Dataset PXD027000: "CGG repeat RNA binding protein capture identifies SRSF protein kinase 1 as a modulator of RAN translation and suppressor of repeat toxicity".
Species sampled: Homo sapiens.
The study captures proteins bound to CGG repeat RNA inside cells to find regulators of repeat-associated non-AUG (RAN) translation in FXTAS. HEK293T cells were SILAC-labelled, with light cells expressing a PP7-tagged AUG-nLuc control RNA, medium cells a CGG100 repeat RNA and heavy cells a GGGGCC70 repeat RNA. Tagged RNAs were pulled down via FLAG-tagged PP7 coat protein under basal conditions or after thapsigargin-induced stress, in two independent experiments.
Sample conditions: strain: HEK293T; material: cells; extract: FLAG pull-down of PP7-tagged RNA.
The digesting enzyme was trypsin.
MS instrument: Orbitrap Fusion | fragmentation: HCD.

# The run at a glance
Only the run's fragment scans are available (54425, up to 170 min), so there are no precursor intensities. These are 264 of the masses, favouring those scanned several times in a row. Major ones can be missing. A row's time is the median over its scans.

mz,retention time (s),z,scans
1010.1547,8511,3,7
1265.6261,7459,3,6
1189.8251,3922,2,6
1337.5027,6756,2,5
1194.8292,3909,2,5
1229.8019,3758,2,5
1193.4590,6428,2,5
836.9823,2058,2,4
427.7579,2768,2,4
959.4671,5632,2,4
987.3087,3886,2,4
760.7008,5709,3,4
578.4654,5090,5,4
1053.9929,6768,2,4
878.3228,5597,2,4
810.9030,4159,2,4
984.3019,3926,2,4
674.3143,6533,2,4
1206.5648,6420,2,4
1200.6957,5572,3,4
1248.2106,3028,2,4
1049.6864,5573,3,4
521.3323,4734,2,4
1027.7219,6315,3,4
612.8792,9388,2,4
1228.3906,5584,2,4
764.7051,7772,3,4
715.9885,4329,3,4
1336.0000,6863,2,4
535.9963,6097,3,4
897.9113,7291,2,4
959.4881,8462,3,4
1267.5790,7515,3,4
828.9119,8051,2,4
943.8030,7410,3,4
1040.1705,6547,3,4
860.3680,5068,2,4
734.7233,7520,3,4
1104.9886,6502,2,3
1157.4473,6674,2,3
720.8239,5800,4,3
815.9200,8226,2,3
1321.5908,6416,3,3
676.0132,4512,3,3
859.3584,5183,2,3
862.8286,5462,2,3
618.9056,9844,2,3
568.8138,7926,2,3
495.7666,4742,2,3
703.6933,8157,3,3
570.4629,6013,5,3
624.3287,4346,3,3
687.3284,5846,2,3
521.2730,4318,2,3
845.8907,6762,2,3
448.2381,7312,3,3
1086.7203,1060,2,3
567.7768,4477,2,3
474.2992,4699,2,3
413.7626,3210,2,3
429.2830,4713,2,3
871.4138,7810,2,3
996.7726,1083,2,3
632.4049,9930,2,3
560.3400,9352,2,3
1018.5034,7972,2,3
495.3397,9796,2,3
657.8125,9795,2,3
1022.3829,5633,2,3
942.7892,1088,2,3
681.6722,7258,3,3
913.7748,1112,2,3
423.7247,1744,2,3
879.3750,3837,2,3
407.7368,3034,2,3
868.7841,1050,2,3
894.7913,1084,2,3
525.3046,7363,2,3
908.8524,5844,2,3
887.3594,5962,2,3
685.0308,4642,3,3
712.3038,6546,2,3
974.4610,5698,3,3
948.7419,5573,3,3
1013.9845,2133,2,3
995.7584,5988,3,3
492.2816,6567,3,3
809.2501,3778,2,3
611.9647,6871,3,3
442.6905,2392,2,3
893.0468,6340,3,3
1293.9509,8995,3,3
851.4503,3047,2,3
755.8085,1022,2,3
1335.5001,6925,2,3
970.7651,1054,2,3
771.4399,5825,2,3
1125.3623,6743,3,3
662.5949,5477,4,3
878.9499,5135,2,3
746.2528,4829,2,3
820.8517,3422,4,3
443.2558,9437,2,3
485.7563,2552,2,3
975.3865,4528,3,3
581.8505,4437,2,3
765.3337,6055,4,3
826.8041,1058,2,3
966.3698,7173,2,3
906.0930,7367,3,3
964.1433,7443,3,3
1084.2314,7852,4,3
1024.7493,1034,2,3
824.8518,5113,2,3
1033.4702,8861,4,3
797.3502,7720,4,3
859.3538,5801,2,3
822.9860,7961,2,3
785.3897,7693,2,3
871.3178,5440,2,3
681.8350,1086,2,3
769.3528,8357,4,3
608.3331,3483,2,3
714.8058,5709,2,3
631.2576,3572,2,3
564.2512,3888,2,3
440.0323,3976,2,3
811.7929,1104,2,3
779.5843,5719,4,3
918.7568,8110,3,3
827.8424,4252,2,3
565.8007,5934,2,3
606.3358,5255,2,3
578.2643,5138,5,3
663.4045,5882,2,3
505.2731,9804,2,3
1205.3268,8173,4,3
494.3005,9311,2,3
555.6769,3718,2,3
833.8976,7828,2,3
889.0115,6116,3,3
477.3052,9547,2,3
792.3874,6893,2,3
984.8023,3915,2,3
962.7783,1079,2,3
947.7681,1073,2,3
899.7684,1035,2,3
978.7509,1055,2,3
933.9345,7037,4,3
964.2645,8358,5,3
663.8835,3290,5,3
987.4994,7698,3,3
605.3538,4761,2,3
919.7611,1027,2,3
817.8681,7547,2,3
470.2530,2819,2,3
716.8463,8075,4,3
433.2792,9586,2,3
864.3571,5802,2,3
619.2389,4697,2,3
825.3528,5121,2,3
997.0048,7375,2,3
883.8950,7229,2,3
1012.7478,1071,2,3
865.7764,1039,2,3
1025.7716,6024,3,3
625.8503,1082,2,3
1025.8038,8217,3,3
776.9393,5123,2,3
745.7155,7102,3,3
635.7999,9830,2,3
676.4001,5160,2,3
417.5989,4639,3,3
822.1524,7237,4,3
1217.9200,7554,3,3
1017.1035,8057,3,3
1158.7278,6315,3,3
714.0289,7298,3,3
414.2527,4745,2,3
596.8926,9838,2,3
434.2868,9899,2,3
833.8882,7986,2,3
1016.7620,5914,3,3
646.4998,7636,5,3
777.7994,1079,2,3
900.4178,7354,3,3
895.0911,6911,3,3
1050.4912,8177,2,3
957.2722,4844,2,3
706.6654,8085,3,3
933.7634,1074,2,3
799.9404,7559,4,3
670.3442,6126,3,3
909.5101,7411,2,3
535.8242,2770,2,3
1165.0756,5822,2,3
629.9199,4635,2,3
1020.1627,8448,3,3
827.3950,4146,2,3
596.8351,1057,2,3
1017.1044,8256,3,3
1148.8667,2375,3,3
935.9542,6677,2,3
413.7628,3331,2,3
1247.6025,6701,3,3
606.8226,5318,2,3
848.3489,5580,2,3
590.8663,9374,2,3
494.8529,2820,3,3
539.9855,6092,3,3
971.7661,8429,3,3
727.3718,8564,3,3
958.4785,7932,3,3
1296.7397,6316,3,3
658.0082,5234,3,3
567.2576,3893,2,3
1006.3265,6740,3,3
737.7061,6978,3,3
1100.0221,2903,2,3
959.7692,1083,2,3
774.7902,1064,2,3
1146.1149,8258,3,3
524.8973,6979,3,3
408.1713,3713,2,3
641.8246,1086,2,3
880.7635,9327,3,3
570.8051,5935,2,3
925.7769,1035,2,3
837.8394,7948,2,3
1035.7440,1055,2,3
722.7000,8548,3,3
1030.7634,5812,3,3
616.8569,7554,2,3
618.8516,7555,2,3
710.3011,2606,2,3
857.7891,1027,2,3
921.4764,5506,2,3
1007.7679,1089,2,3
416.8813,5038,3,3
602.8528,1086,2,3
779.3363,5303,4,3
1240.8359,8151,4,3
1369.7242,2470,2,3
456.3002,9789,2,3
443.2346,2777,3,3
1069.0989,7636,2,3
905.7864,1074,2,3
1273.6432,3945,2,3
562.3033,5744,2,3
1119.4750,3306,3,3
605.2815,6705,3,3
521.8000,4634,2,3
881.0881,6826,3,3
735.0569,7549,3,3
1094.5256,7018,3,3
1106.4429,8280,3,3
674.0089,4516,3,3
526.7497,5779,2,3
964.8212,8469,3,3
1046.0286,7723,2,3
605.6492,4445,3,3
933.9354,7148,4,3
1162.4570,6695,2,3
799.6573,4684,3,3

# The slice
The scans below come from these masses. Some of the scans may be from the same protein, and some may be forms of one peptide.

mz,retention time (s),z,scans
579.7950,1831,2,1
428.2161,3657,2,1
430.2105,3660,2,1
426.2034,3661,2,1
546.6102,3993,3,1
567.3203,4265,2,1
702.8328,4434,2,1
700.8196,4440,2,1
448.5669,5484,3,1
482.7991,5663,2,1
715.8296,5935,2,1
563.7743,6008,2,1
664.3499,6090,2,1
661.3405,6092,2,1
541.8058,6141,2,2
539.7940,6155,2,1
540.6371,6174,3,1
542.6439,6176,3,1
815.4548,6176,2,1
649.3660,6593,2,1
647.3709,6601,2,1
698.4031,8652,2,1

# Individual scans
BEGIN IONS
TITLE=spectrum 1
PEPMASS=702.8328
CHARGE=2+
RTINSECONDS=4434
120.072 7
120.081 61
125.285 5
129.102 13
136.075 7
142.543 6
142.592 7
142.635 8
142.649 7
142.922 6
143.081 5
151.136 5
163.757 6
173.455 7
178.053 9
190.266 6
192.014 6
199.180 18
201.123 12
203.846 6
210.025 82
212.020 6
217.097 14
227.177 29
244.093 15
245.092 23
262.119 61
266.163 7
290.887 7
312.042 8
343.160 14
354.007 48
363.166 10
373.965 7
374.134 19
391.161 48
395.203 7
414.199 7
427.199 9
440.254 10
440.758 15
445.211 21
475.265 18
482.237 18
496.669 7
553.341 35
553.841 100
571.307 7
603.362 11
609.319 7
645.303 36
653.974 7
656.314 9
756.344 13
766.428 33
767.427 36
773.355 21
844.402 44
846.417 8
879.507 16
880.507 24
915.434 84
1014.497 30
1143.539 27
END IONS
Assignment: FNEVAAQYSEDK(+4.03) (high, 99%)
Source protein: Peptidyl-prolyl cis-trans isomerase NIMA-interacting 4 (PIN4, Q9Y237)
Peak assignments: {"imm F": 120.081, "imm Y": 136.075, "AA internal": 143.081, "y1": 151.136, "NE internal": 244.093, "b2-NH3": 245.092, "b2": 262.119, "y2": 266.163, "NEV internal": 343.160, "a3": 363.166, "b3-NH3": 374.134, "b3": 391.161, "y3": 395.203, "NEVA internal": 414.199, "y4": 482.237, "y5": 645.303, "y6-NH3": 756.344, "y6": 773.355, "y7": 844.402, "y8": 915.434, "y9": 1014.497, "y10": 1143.539}

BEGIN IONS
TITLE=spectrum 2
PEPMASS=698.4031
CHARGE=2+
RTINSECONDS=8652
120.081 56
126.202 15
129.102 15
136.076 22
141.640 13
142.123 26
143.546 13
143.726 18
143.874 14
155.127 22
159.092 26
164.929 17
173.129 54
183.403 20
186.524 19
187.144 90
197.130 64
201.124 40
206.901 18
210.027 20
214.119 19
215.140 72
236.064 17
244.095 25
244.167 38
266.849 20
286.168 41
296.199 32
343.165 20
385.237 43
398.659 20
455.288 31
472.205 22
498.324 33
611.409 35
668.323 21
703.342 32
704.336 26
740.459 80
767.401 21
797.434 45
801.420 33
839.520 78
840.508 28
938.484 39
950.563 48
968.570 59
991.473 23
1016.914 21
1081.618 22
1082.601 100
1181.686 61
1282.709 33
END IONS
Assignment: ITVNEVELLVMK(+8.01) (high, 99%)
Source protein: 26S proteasome non-ATPase regulatory subunit 13 (PSMD13, Q9UNM6)
Peak assignments: {"y1": 155.127, "TV-CO internal": 173.129, "a2": 187.144, "b2-H2O": 197.130, "TV internal": 201.124, "VN internal": 214.119, "b2": 215.140, "NE internal": 244.095, "y2": 286.168, "b3-H2O": 296.199, "VNE internal": 343.165, "y3": 385.237, "VELL internal": 455.288, "NEVE internal": 472.205, "y4": 498.324, "y5": 611.409, "y6": 740.459, "b7-H2O": 767.401, "y7": 839.520, "y8-H2O": 950.563, "y8": 968.570, "y9": 1082.601, "y10": 1181.686, "y11": 1282.709}

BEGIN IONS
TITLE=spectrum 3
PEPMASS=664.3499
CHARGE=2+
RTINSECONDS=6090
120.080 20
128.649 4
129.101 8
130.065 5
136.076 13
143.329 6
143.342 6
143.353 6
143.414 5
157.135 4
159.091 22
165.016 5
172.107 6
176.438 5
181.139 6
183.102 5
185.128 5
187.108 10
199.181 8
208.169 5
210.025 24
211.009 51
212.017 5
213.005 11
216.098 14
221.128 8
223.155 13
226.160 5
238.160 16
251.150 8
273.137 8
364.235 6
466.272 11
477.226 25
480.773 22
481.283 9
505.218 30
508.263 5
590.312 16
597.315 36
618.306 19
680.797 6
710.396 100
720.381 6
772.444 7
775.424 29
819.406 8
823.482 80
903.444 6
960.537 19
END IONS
Assignment: FGYHIIMVEGR(+6.02) (high, 99%)
Source protein: Peptidyl-prolyl cis-trans isomerase NIMA-interacting 4 (PIN4, Q9Y237)
Peak assignments: {"imm F": 120.080, "imm Y": 136.076, "y1": 181.139, "HI-CO internal": 223.155, "y2": 238.160, "HI internal": 251.150, "HII internal": 364.235, "y4": 466.272, "a4": 477.226, "y8(2+)": 480.773, "b4": 505.218, "a5": 590.312, "y5": 597.315, "b5": 618.306, "y6": 710.396, "y7": 823.482, "y8": 960.537}

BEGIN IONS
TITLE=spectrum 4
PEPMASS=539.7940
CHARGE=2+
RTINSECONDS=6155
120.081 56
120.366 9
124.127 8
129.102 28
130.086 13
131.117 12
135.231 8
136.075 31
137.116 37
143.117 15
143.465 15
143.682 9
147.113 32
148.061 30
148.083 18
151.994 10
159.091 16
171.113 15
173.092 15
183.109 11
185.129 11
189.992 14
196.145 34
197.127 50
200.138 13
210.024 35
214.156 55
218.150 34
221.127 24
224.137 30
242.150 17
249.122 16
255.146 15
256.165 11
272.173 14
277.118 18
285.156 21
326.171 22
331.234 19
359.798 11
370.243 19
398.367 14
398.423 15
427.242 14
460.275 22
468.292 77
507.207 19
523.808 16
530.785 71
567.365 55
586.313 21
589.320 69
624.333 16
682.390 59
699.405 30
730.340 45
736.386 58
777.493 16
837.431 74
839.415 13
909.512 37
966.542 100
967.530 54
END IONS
Assignment: QLTFEEIAK (high, 99%)
Source protein: 26S proteasome non-ATPase regulatory subunit 13 (PSMD13, Q9UNM6)
Peak assignments: {"imm F": 120.081, "y1-H2O": 129.102, "y1-NH3": 130.086, "y1": 147.113, "y2-H2O": 200.138, "a2": 214.156, "y2": 218.150, "b2-H2O": 224.137, "b2": 242.150, "b3-NH3": 326.171, "y3": 331.234, "y4": 460.275, "TFEE internal": 507.207, "precursor-H2O(2+)": 530.785, "y5": 589.320, "b6-H2O": 730.340, "y6": 736.386, "y7": 837.431}

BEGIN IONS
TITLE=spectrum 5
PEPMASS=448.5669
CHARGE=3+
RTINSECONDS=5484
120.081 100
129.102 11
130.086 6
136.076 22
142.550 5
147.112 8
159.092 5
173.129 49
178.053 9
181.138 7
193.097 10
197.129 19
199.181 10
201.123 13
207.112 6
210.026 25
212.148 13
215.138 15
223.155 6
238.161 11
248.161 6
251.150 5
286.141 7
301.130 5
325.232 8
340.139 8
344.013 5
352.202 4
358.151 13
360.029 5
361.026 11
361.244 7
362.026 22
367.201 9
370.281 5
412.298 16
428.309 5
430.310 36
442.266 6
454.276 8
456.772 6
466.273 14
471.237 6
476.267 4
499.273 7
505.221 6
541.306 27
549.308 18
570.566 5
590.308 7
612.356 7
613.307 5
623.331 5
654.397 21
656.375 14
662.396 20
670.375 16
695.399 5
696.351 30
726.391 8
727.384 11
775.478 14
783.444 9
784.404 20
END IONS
Relative to scan 3, the neutral mass is about 15.99 Da heavier. Recurring here: scan 3's b4, y1, y2 and y4. Moved by the same mass: that scan's y5 to 613.307, y6 to 726.391.
Assignment: FGYHIIM(+15.99)VEGR(+6.02) (fairly high, 90%)
Source protein: Peptidyl-prolyl cis-trans isomerase NIMA-interacting 4 (PIN4, Q9Y237)
Peak assignments: {"imm F": 120.081, "imm Y": 136.076, "y1": 181.138, "y2": 238.161, "VEG internal": 286.141, "GYH internal": 358.151, "y3": 367.201, "y4": 466.273, "GYHI internal": 471.237, "b4": 505.221, "y5-CH4SO": 549.308, "y10-NH3(2+)": 590.308, "y5": 613.307, "y6-CH4SO": 662.396, "y6": 726.391, "y7-CH4SO": 775.478}

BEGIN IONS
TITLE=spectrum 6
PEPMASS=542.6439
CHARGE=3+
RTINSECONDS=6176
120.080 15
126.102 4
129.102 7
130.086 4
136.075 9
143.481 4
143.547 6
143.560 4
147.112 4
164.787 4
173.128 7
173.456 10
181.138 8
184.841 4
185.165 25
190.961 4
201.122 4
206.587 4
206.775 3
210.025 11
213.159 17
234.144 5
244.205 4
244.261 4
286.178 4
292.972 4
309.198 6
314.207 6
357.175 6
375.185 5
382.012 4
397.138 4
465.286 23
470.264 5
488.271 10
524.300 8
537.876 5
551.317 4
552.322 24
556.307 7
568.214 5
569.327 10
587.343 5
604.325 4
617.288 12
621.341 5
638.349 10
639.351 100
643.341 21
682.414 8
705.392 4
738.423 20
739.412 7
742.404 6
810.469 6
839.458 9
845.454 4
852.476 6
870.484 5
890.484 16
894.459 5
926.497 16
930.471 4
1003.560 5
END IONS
Assignment: VLTTTALSTVSSGVQR(+6.02) (high, 99%)
Source protein: CLIP-associating protein 2 (CLASP2, O75122)
Peak assignments: {"LS-CO internal": 173.128, "y1": 181.138, "a2": 185.165, "LS internal": 201.122, "b2": 213.159, "TAL internal": 286.178, "y2": 309.198, "b3": 314.207, "TTTA internal": 375.185, "y4": 465.286, "y5": 552.322, "b6-H2O": 569.327, "b6": 587.343, "y6-H2O": 621.341, "y6": 639.351, "b7-H2O": 682.414, "y7": 738.423, "y8": 839.458, "b9-H2O": 870.484, "y9": 926.497}

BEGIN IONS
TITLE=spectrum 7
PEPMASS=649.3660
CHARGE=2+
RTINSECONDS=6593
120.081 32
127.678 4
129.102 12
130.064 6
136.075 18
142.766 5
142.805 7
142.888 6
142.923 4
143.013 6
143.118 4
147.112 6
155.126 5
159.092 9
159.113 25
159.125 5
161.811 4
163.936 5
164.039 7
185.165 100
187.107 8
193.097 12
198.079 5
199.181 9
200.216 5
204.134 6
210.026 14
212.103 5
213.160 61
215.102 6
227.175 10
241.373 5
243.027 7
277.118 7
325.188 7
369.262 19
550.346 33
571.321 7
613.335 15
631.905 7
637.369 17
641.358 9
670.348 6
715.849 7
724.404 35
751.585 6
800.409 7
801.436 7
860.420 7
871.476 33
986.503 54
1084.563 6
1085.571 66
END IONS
Assignment: VIVDFSSPNIAK(+8.01) (high, 99%)
Source protein: Arginine--tRNA ligase, cytoplasmic (RARS1, P54136)
Peak assignments: {"imm F": 120.081, "y1": 155.126, "a2": 185.165, "VD-CO internal": 187.107, "PN internal": 212.103, "b2": 213.160, "VD internal": 215.102, "PNI internal": 325.188, "y5": 550.346, "y6": 637.369, "y7": 724.404, "y8": 871.476, "y9": 986.503, "y10": 1085.571}

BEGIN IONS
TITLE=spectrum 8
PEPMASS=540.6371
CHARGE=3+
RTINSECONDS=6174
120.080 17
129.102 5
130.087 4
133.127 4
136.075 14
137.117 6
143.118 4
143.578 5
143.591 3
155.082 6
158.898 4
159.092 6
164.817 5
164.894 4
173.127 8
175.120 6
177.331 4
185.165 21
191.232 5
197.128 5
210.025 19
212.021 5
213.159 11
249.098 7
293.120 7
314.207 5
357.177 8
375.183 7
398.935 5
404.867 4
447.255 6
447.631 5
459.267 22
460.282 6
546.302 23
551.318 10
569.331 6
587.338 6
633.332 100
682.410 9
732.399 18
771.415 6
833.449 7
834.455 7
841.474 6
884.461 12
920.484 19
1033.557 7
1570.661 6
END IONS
Relative to scan 6, the neutral mass is about 6.02 Da lighter. The peaks in common include that scan's b2, b3 and b6. Shifted by that mass: that scan's y1 to 175.120, y4 to 459.267, y5 to 546.302, y6 to 633.332, y7 to 732.399.
Assignment: VLTTTALSTVSSGVQR (high, 99%)
Source protein: CLIP-associating protein 2 (CLASP2, O75122)
Peak assignments: {"y2-NH3(2+)": 143.578, "y1": 175.120, "a2": 185.165, "b2": 213.159, "b3": 314.207, "y4": 459.267, "y5": 546.302, "b6-H2O": 569.331, "b6": 587.338, "y6": 633.332, "b7-H2O": 682.410, "y7": 732.399, "y8": 833.449, "y9": 920.484, "y10": 1033.557}

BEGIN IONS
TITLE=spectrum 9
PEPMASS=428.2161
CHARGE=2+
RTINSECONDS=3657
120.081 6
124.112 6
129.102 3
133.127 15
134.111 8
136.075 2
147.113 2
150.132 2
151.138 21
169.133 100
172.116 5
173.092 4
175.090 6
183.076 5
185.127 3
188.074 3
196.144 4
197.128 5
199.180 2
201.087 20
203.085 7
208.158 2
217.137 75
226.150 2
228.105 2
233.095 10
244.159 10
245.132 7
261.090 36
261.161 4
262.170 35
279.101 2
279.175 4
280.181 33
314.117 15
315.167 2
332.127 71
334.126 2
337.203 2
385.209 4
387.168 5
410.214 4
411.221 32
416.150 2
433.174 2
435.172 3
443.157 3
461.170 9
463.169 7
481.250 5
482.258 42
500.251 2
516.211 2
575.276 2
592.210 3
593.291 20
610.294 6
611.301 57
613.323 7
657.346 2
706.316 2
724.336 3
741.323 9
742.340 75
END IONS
Assignment: IMEAMEK(+4.03) (high, 99%)
Source protein: Peptidyl-prolyl cis-trans isomerase NIMA-interacting 4 (PIN4, Q9Y237)
Peak assignments: {"y1-H2O": 133.127, "y1-NH3": 134.111, "y1": 151.138, "EA-CO internal": 173.092, "AM-CO internal": 175.090, "EA-H2O internal": 183.076, "EA internal": 201.087, "AM internal": 203.085, "a2": 217.137, "ME-CO internal": 233.095, "b2": 245.132, "ME internal": 261.090, "y2-H2O": 262.170, "y2": 280.181, "MEA-H2O internal": 314.117, "MEA internal": 332.127, "y3": 411.221, "EAME internal": 461.170, "MEAM internal": 463.169, "y4": 482.258, "y5-H2O": 593.291, "y5": 611.301, "y6-H2O": 724.336, "y6": 742.340}

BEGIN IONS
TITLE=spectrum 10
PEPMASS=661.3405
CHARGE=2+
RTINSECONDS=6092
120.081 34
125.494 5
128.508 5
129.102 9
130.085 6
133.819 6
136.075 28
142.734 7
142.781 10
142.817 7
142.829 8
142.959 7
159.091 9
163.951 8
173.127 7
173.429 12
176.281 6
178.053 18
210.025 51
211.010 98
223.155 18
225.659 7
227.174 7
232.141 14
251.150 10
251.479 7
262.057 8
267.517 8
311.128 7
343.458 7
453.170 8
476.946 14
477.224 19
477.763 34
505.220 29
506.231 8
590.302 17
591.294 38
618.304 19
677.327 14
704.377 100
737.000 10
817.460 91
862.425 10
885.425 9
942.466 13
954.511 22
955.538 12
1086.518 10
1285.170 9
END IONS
Compared with scan 3, this peptide measures about 6.02 Da lighter. The peaks in common include that scan's b4 and b5. Moved by the same mass: that scan's y2 to 232.141, y5 to 591.294, y6 to 704.377, y7 to 817.460, y8 to 954.511.
Assignment: FGYHIIMVEGR (high, 99%)
Source protein: Peptidyl-prolyl cis-trans isomerase NIMA-interacting 4 (PIN4, Q9Y237)
Peak assignments: {"imm F": 120.081, "imm Y": 136.075, "HI-CO internal": 223.155, "II internal": 227.174, "y2": 232.141, "HI internal": 251.150, "a4": 477.224, "y8(2+)": 477.763, "b4": 505.220, "y5": 591.294, "b5": 618.304, "y6": 704.377, "y7": 817.460, "b7": 862.425, "y8": 954.511}

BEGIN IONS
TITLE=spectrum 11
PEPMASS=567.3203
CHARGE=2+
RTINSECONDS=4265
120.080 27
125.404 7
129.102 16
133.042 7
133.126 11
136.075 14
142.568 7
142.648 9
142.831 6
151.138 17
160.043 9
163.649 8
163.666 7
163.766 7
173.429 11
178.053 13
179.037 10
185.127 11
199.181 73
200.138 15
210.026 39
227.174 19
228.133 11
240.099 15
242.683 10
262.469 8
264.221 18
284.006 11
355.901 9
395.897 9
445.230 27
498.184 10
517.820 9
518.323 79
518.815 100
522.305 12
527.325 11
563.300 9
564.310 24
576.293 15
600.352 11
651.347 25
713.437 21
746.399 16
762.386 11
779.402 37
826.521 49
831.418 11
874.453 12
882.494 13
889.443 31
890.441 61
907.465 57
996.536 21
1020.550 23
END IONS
Assignment: LLQQEEEIK(+4.03) (high, 99%)
Source protein: Arginine--tRNA ligase, cytoplasmic (RARS1, P54136)
Peak assignments: {"y1-H2O": 133.126, "y1": 151.138, "a2": 199.181, "b2": 227.174, "y2": 264.221, "y7-H2O(2+)": 445.230, "y4": 522.305, "y5": 651.347, "y6-NH3": 762.386, "y6": 779.402, "y7-NH3": 890.441, "y7": 907.465, "y8": 1020.550}

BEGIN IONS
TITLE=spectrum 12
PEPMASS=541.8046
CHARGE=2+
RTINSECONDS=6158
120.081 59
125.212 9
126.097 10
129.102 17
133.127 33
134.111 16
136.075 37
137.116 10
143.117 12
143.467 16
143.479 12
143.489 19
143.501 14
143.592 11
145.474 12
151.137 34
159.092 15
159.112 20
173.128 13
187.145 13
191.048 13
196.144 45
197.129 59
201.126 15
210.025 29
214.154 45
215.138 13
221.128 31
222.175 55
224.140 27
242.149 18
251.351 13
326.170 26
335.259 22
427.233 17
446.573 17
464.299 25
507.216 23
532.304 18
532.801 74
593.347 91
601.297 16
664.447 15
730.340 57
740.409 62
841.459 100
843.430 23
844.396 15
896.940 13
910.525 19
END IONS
Compared with scan 4, this peptide measures about 4.02 Da heavier. Shared peaks include that scan's b2. Shifted by that mass: that scan's y1 to 151.137, y2 to 222.175, y3 to 335.259, y4 to 464.299, y5 to 593.347.
Assignment: QLTFEEIAK(+4.03) (high, 99%)
Source protein: 26S proteasome non-ATPase regulatory subunit 13 (PSMD13, Q9UNM6)
Peak assignments: {"imm F": 120.081, "y1-H2O": 133.127, "y1-NH3": 134.111, "y1": 151.137, "LT-CO internal": 187.145, "LT-H2O internal": 197.129, "a2": 214.154, "LT internal": 215.138, "y2": 222.175, "b2-H2O": 224.140, "b2": 242.149, "b3-NH3": 326.170, "y3": 335.259, "y4": 464.299, "precursor-H2O(2+)": 532.801, "y5": 593.347, "b5-H2O": 601.297, "b6-H2O": 730.340, "y6": 740.409, "y7": 841.459, "b7-H2O": 843.430, "b7-NH3": 844.396}

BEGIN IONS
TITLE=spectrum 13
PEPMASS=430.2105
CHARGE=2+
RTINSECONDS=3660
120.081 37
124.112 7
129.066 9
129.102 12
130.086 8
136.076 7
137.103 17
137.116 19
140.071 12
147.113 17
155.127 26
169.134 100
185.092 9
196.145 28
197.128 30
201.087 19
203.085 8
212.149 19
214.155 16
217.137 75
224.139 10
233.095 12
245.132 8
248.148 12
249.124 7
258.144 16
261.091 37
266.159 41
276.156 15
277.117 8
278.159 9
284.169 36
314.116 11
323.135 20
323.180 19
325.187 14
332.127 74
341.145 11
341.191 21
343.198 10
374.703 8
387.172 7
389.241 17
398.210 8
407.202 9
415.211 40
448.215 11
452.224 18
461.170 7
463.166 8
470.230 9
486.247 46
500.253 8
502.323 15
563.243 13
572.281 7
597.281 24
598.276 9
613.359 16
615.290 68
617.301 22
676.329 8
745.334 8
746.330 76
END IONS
Relative to scan 9, this peptide measures about 3.99 Da heavier. Recurring here: that scan's b2. Shifted by that mass: scan 9's y1 to 155.127, y2 to 284.169, y3 to 415.211, y4 to 486.247, y5 to 615.290.
Assignment: IMEAMEK(+8.01) (high, 99%)
Source protein: Peptidyl-prolyl cis-trans isomerase NIMA-interacting 4 (PIN4, Q9Y237)
Peak assignments: {"y1-H2O": 137.116, "y1": 155.127, "a2": 217.137, "b2": 245.132, "y2-H2O": 266.159, "y2": 284.169, "MEA-H2O internal": 314.116, "MEA internal": 332.127, "y3": 415.211, "EAME internal": 461.170, "MEAM internal": 463.166, "y4": 486.247, "y5-H2O": 597.281, "y5": 615.290, "y6": 746.330}

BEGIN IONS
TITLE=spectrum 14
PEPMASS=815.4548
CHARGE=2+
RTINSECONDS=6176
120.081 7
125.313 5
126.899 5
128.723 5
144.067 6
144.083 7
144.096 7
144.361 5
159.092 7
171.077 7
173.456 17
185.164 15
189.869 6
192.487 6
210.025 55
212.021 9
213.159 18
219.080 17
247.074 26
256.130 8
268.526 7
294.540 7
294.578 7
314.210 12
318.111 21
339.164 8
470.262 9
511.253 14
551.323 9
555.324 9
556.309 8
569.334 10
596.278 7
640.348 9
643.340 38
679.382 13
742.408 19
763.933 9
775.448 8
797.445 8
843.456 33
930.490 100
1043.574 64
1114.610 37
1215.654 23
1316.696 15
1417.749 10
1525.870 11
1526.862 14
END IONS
Compared with scan 8, the neutral mass is about 10.01 Da heavier. The peaks in common include that scan's b2 and b3. Moved by the same mass: scan 8's y5 to 556.309, y6 to 643.340, y7 to 742.408, y8 to 843.456, y9 to 930.490.
Assignment: VLTTTALSTVSSGVQR(+10.01) (high, 99%)
Source protein: CLIP-associating protein 2 (CLASP2, O75122)
Peak assignments: {"a2": 185.164, "b2": 213.159, "b3": 314.210, "y5": 556.309, "b6-H2O": 569.334, "y6": 643.340, "y7": 742.408, "y8": 843.456, "y9": 930.490, "y10": 1043.574, "y11": 1114.610, "y12": 1215.654, "y13": 1316.696, "y14": 1417.749}

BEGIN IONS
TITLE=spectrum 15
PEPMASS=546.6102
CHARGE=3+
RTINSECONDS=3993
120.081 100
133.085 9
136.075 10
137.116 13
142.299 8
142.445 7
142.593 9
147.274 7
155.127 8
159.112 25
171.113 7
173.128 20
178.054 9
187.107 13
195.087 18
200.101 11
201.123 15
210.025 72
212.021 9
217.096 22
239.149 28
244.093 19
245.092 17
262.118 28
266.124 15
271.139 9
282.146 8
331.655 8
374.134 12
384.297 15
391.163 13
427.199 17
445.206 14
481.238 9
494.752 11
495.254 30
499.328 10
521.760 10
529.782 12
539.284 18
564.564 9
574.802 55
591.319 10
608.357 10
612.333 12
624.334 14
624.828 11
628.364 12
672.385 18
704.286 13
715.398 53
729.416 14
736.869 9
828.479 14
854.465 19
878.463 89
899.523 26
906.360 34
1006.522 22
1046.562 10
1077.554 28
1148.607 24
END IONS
Relative to scan 1, this peptide measures about 233.16 Da heavier. The peaks in common include that scan's b2 and b3. Shifted by that mass: scan 1's y1 to 384.297 (y3 here), y2 to 499.328 (y4 here), y3 to 628.364 (y5 here), y4 to 715.398 (y6 here), y5 to 878.463 (y7 here).
Assignment: FNEVAAQYSEDK(+4.03)AR(+6.02) (high, 99%)
Source protein: Peptidyl-prolyl cis-trans isomerase NIMA-interacting 4 (PIN4, Q9Y237)
Peak assignments: {"imm F": 120.081, "imm Y": 136.075, "VA internal": 171.113, "NE internal": 244.093, "b2-NH3": 245.092, "b2": 262.118, "AAQ internal": 271.139, "b3-NH3": 374.134, "y3": 384.297, "b3": 391.163, "y8-H2O(2+)": 494.752, "y8-NH3(2+)": 495.254, "y4": 499.328, "y9(2+)": 539.284, "y10(2+)": 574.802, "y11(2+)": 624.334, "y5": 628.364, "y6": 715.398, "y13-H2O(2+)": 736.869, "y7": 878.463, "y8": 1006.522, "y9": 1077.554, "y10": 1148.607}

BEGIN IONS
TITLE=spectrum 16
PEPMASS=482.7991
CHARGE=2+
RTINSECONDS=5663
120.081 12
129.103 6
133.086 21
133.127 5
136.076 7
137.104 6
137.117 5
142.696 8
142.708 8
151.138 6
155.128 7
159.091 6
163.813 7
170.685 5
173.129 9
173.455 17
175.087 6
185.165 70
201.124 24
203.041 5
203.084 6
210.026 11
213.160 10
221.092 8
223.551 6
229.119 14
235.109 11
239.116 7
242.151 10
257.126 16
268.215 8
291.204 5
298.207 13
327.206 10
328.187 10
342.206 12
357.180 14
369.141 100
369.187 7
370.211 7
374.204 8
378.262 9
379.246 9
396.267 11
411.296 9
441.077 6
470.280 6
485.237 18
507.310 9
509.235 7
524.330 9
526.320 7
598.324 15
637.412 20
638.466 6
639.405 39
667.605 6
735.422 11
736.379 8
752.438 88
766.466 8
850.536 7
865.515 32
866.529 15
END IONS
Assignment: VLDLQQIK(+8.01) (high, 99%)
Source protein: 26S proteasome non-ATPase regulatory subunit 13 (PSMD13, Q9UNM6)
Peak assignments: {"y1-H2O": 137.117, "y1": 155.128, "a2": 185.165, "b2": 213.160, "y2": 268.215, "b3": 328.187, "LDL internal": 342.206, "LQQ internal": 370.211, "y3-H2O": 378.262, "y3-NH3": 379.246, "y3": 396.267, "DLQQ internal": 485.237, "y4-NH3": 507.310, "y4": 524.330, "y5": 637.412, "y6-NH3": 735.422, "y6": 752.438, "y7": 865.515}

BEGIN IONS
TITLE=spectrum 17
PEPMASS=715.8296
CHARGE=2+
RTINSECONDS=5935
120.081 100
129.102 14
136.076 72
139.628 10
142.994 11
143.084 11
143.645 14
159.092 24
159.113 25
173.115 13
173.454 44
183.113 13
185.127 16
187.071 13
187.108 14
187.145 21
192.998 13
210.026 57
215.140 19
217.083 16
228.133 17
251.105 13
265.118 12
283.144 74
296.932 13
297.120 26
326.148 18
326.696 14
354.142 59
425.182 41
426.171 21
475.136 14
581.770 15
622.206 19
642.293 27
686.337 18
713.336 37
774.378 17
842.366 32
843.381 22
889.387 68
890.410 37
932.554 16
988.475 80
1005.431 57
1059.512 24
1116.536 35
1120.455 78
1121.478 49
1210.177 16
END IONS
Assignment: EGGAGAVDEDDFIK(+8.01) (fairly high, 90%)
Source protein: CLIP-associating protein 2 (CLASP2, O75122)
Peak assignments: {"imm F": 120.081, "b2": 187.071, "GAV internal": 228.133, "b4-H2O": 297.120, "b5-H2O": 354.142, "b6-H2O": 425.182, "DEDD internal": 475.136, "y6": 774.378, "y8": 988.475, "y9": 1059.512, "y10": 1116.536}

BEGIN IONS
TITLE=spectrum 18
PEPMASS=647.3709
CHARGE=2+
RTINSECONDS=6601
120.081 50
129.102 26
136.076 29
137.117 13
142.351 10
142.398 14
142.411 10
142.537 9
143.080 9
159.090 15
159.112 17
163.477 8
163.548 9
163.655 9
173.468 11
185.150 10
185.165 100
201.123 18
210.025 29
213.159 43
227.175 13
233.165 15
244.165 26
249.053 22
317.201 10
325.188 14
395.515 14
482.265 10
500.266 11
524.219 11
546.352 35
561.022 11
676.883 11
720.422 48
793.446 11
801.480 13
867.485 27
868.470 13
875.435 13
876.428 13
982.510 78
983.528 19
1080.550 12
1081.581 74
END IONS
Against scan 7, the neutral mass is about 3.99 Da lighter. The peaks in common include scan 7's b2. Shifted by that mass: scan 7's y5 to 546.352, y7 to 720.422, y8 to 867.485, y9 to 982.510, y10 to 1081.581.
Assignment: VIVDFSSPNIAK(+4.03) (high, 99%)
Source protein: Arginine--tRNA ligase, cytoplasmic (RARS1, P54136)
Peak assignments: {"imm F": 120.081, "a2": 185.165, "b2": 213.159, "y6(2+)": 317.201, "PNI internal": 325.188, "y5": 546.352, "y7": 720.422, "y8": 867.485, "y9": 982.510, "y10": 1081.581}

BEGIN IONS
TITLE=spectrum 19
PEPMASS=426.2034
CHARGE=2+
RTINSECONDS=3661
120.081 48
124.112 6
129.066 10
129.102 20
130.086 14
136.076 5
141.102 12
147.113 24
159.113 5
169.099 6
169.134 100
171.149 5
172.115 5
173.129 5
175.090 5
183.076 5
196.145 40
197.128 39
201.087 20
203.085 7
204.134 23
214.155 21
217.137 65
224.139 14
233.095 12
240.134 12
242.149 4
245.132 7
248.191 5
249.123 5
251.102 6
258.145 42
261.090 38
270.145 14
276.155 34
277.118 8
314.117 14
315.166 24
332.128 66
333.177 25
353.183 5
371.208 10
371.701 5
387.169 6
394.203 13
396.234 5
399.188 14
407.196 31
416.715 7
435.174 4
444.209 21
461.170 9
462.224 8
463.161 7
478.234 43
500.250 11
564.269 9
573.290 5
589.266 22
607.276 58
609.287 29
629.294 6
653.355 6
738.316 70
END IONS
Against scan 9, this peptide measures about 4.03 Da lighter. Shared peaks include scan 9's b2. Moved by the same mass: that scan's y1 to 147.113, y2 to 276.155, y3 to 407.196, y4 to 478.234, y5 to 607.276.
Assignment: IMEAMEK (high, 99%)
Source protein: Peptidyl-prolyl cis-trans isomerase NIMA-interacting 4 (PIN4, Q9Y237)
Peak assignments: {"y1-H2O": 129.102, "y1-NH3": 130.086, "y1": 147.113, "a2": 217.137, "b2": 245.132, "y2-H2O": 258.145, "y2": 276.155, "MEA-H2O internal": 314.117, "MEA internal": 332.128, "y3": 407.196, "EAME internal": 461.170, "y4": 478.234, "y5-H2O": 589.266, "y5": 607.276, "y6": 738.316}

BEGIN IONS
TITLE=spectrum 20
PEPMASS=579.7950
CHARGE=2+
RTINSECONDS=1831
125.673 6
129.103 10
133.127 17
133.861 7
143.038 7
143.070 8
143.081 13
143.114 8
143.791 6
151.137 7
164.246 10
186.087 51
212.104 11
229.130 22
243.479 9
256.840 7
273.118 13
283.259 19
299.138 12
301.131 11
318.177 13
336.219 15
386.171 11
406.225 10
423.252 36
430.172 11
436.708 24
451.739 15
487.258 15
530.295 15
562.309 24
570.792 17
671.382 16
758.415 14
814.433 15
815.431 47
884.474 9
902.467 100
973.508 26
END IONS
Assignment: GGAASGSDSADK(+4.03)K(+4.03) (high, 99%)
Source protein: Peptidyl-prolyl cis-trans isomerase NIMA-interacting 4 (PIN4, Q9Y237)
Peak assignments: {"y1-H2O": 133.127, "AA internal": 143.081, "y1": 151.137, "b3": 186.087, "y2": 283.259, "SADK(+4.03) internal": 406.225, "y9(2+)": 451.739, "y10(2+)": 487.258, "precursor-H2O(2+)": 570.792, "y6": 671.382, "y7": 758.415, "y8": 815.431, "y9": 902.467, "y10": 973.508}

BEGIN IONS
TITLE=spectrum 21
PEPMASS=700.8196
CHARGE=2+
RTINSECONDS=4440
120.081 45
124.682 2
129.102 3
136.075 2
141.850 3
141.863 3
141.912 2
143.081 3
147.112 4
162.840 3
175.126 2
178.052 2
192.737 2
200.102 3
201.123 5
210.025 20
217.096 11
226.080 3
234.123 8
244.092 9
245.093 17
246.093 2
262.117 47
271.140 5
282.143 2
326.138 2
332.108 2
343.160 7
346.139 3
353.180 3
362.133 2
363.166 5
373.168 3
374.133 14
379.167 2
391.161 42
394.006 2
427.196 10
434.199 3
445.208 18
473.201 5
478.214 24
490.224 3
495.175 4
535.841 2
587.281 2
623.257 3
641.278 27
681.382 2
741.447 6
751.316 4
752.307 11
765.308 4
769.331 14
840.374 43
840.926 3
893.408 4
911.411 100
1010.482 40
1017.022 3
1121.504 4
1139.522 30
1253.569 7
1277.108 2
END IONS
Against scan 1, this peptide measures about 4.03 Da lighter. Recurring here: scan 1's b2 and b3. Shifted by that mass: that scan's y1 to 147.112, y4 to 478.214, y5 to 641.278, y6 to 769.331, y7 to 840.374.
Assignment: FNEVAAQYSEDK (high, 99%)
Source protein: Peptidyl-prolyl cis-trans isomerase NIMA-interacting 4 (PIN4, Q9Y237)
Peak assignments: {"imm F": 120.081, "y1-H2O": 129.102, "imm Y": 136.075, "AA internal": 143.081, "y1": 147.112, "AQ internal": 200.102, "NE-H2O internal": 226.080, "a2": 234.123, "NE internal": 244.092, "b2-NH3": 245.093, "b2": 262.117, "AAQ internal": 271.140, "SED internal": 332.108, "NEV internal": 343.160, "a3": 363.166, "y3-H2O": 373.168, "b3-NH3": 374.133, "b3": 391.161, "b4-NH3": 473.201, "y4": 478.214, "b4": 490.224, "YSED internal": 495.175, "y5-H2O": 623.257, "y5": 641.278, "y6-H2O": 751.316, "y6-NH3": 752.307, "y6": 769.331, "y7": 840.374, "y8-H2O": 893.408, "y8": 911.411, "y9": 1010.482, "b10-H2O": 1121.504, "b10": 1139.522, "y11": 1253.569}

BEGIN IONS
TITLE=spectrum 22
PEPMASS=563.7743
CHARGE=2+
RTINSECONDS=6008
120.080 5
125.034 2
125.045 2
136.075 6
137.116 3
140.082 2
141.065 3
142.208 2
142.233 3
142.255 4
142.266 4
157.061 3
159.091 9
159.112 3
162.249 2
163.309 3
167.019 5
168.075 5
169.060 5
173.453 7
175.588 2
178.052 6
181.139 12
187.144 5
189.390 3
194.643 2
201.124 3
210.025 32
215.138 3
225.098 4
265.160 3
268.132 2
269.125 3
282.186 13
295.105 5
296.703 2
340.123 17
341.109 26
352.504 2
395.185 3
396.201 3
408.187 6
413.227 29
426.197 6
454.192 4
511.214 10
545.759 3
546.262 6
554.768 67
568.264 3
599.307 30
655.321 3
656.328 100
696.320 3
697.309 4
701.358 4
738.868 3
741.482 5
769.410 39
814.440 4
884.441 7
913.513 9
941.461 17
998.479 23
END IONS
Assignment: QGGDLGWMTR(+6.02) (high, 99%)
Source protein: Peptidyl-prolyl cis-trans isomerase NIMA-interacting 4 (PIN4, Q9Y237)
Peak assignments: {"imm W": 159.091, "b2-H2O": 168.075, "b2-NH3": 169.060, "y1": 181.139, "b3-H2O": 225.098, "y2-NH3": 265.160, "y2": 282.186, "b4-H2O": 340.123, "b4-NH3": 341.109, "y3-NH3": 396.201, "y3": 413.227, "b5-NH3": 454.192, "b6-NH3": 511.214, "precursor-H2O(2+)": 554.768, "y4": 599.307, "y5": 656.328, "y6": 769.410, "y7": 884.441, "y8": 941.461, "y9": 998.479}

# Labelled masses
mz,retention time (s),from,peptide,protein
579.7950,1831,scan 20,GGAASGSDSADK(+4.03)K(+4.03),PIN4
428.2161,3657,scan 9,IMEAMEK(+4.03),PIN4
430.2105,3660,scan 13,IMEAMEK(+8.01),PIN4
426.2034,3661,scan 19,IMEAMEK,PIN4
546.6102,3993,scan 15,FNEVAAQYSEDK(+4.03)AR(+6.02),PIN4
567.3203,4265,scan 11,LLQQEEEIK(+4.03),RARS1
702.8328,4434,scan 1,FNEVAAQYSEDK(+4.03),PIN4
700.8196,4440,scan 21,FNEVAAQYSEDK,PIN4
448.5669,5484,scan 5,FGYHIIM(+15.99)VEGR(+6.02),PIN4
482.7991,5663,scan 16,VLDLQQIK(+8.01),PSMD13
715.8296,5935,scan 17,EGGAGAVDEDDFIK(+8.01),CLASP2
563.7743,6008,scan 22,QGGDLGWMTR(+6.02),PIN4
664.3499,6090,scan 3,FGYHIIMVEGR(+6.02),PIN4
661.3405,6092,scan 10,FGYHIIMVEGR,PIN4
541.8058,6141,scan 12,QLTFEEIAK(+4.03),PSMD13
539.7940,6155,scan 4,QLTFEEIAK,PSMD13
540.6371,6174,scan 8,VLTTTALSTVSSGVQR,CLASP2
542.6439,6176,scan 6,VLTTTALSTVSSGVQR(+6.02),CLASP2
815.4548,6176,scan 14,VLTTTALSTVSSGVQR(+10.01),CLASP2
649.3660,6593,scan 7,VIVDFSSPNIAK(+8.01),RARS1
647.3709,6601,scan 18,VIVDFSSPNIAK(+4.03),RARS1
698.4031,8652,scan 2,ITVNEVELLVMK(+8.01),PSMD13

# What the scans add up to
- Scans 1, 3, 5, 9, 10, 13, 15, 19, 20, 21 and 22: 6 peptides of Peptidyl-prolyl cis-trans isomerase NIMA-interacting 4 (PIN4, Q9Y237). These scans cover residues 15-27, 51-57, 64-87 and 120-130 of its 131 residues.
- Scans 2, 4, 12 and 16: 3 peptides of 26S proteasome non-ATPase regulatory subunit 13 (PSMD13, Q9UNM6). These scans cover residues 290-298, 302-313 and 340-347 of its 376 residues.
- Scans 6, 8, 14 and 17: 2 peptides of CLIP-associating protein 2 (CLASP2, O75122). These scans cover residues 59-72 and 467-482 of its 1294 residues.
- Scans 7, 11 and 18: 2 peptides of Arginine--tRNA ligase, cytoplasmic (RARS1, P54136). These scans cover residues 12-20 and 194-205 of its 660 residues.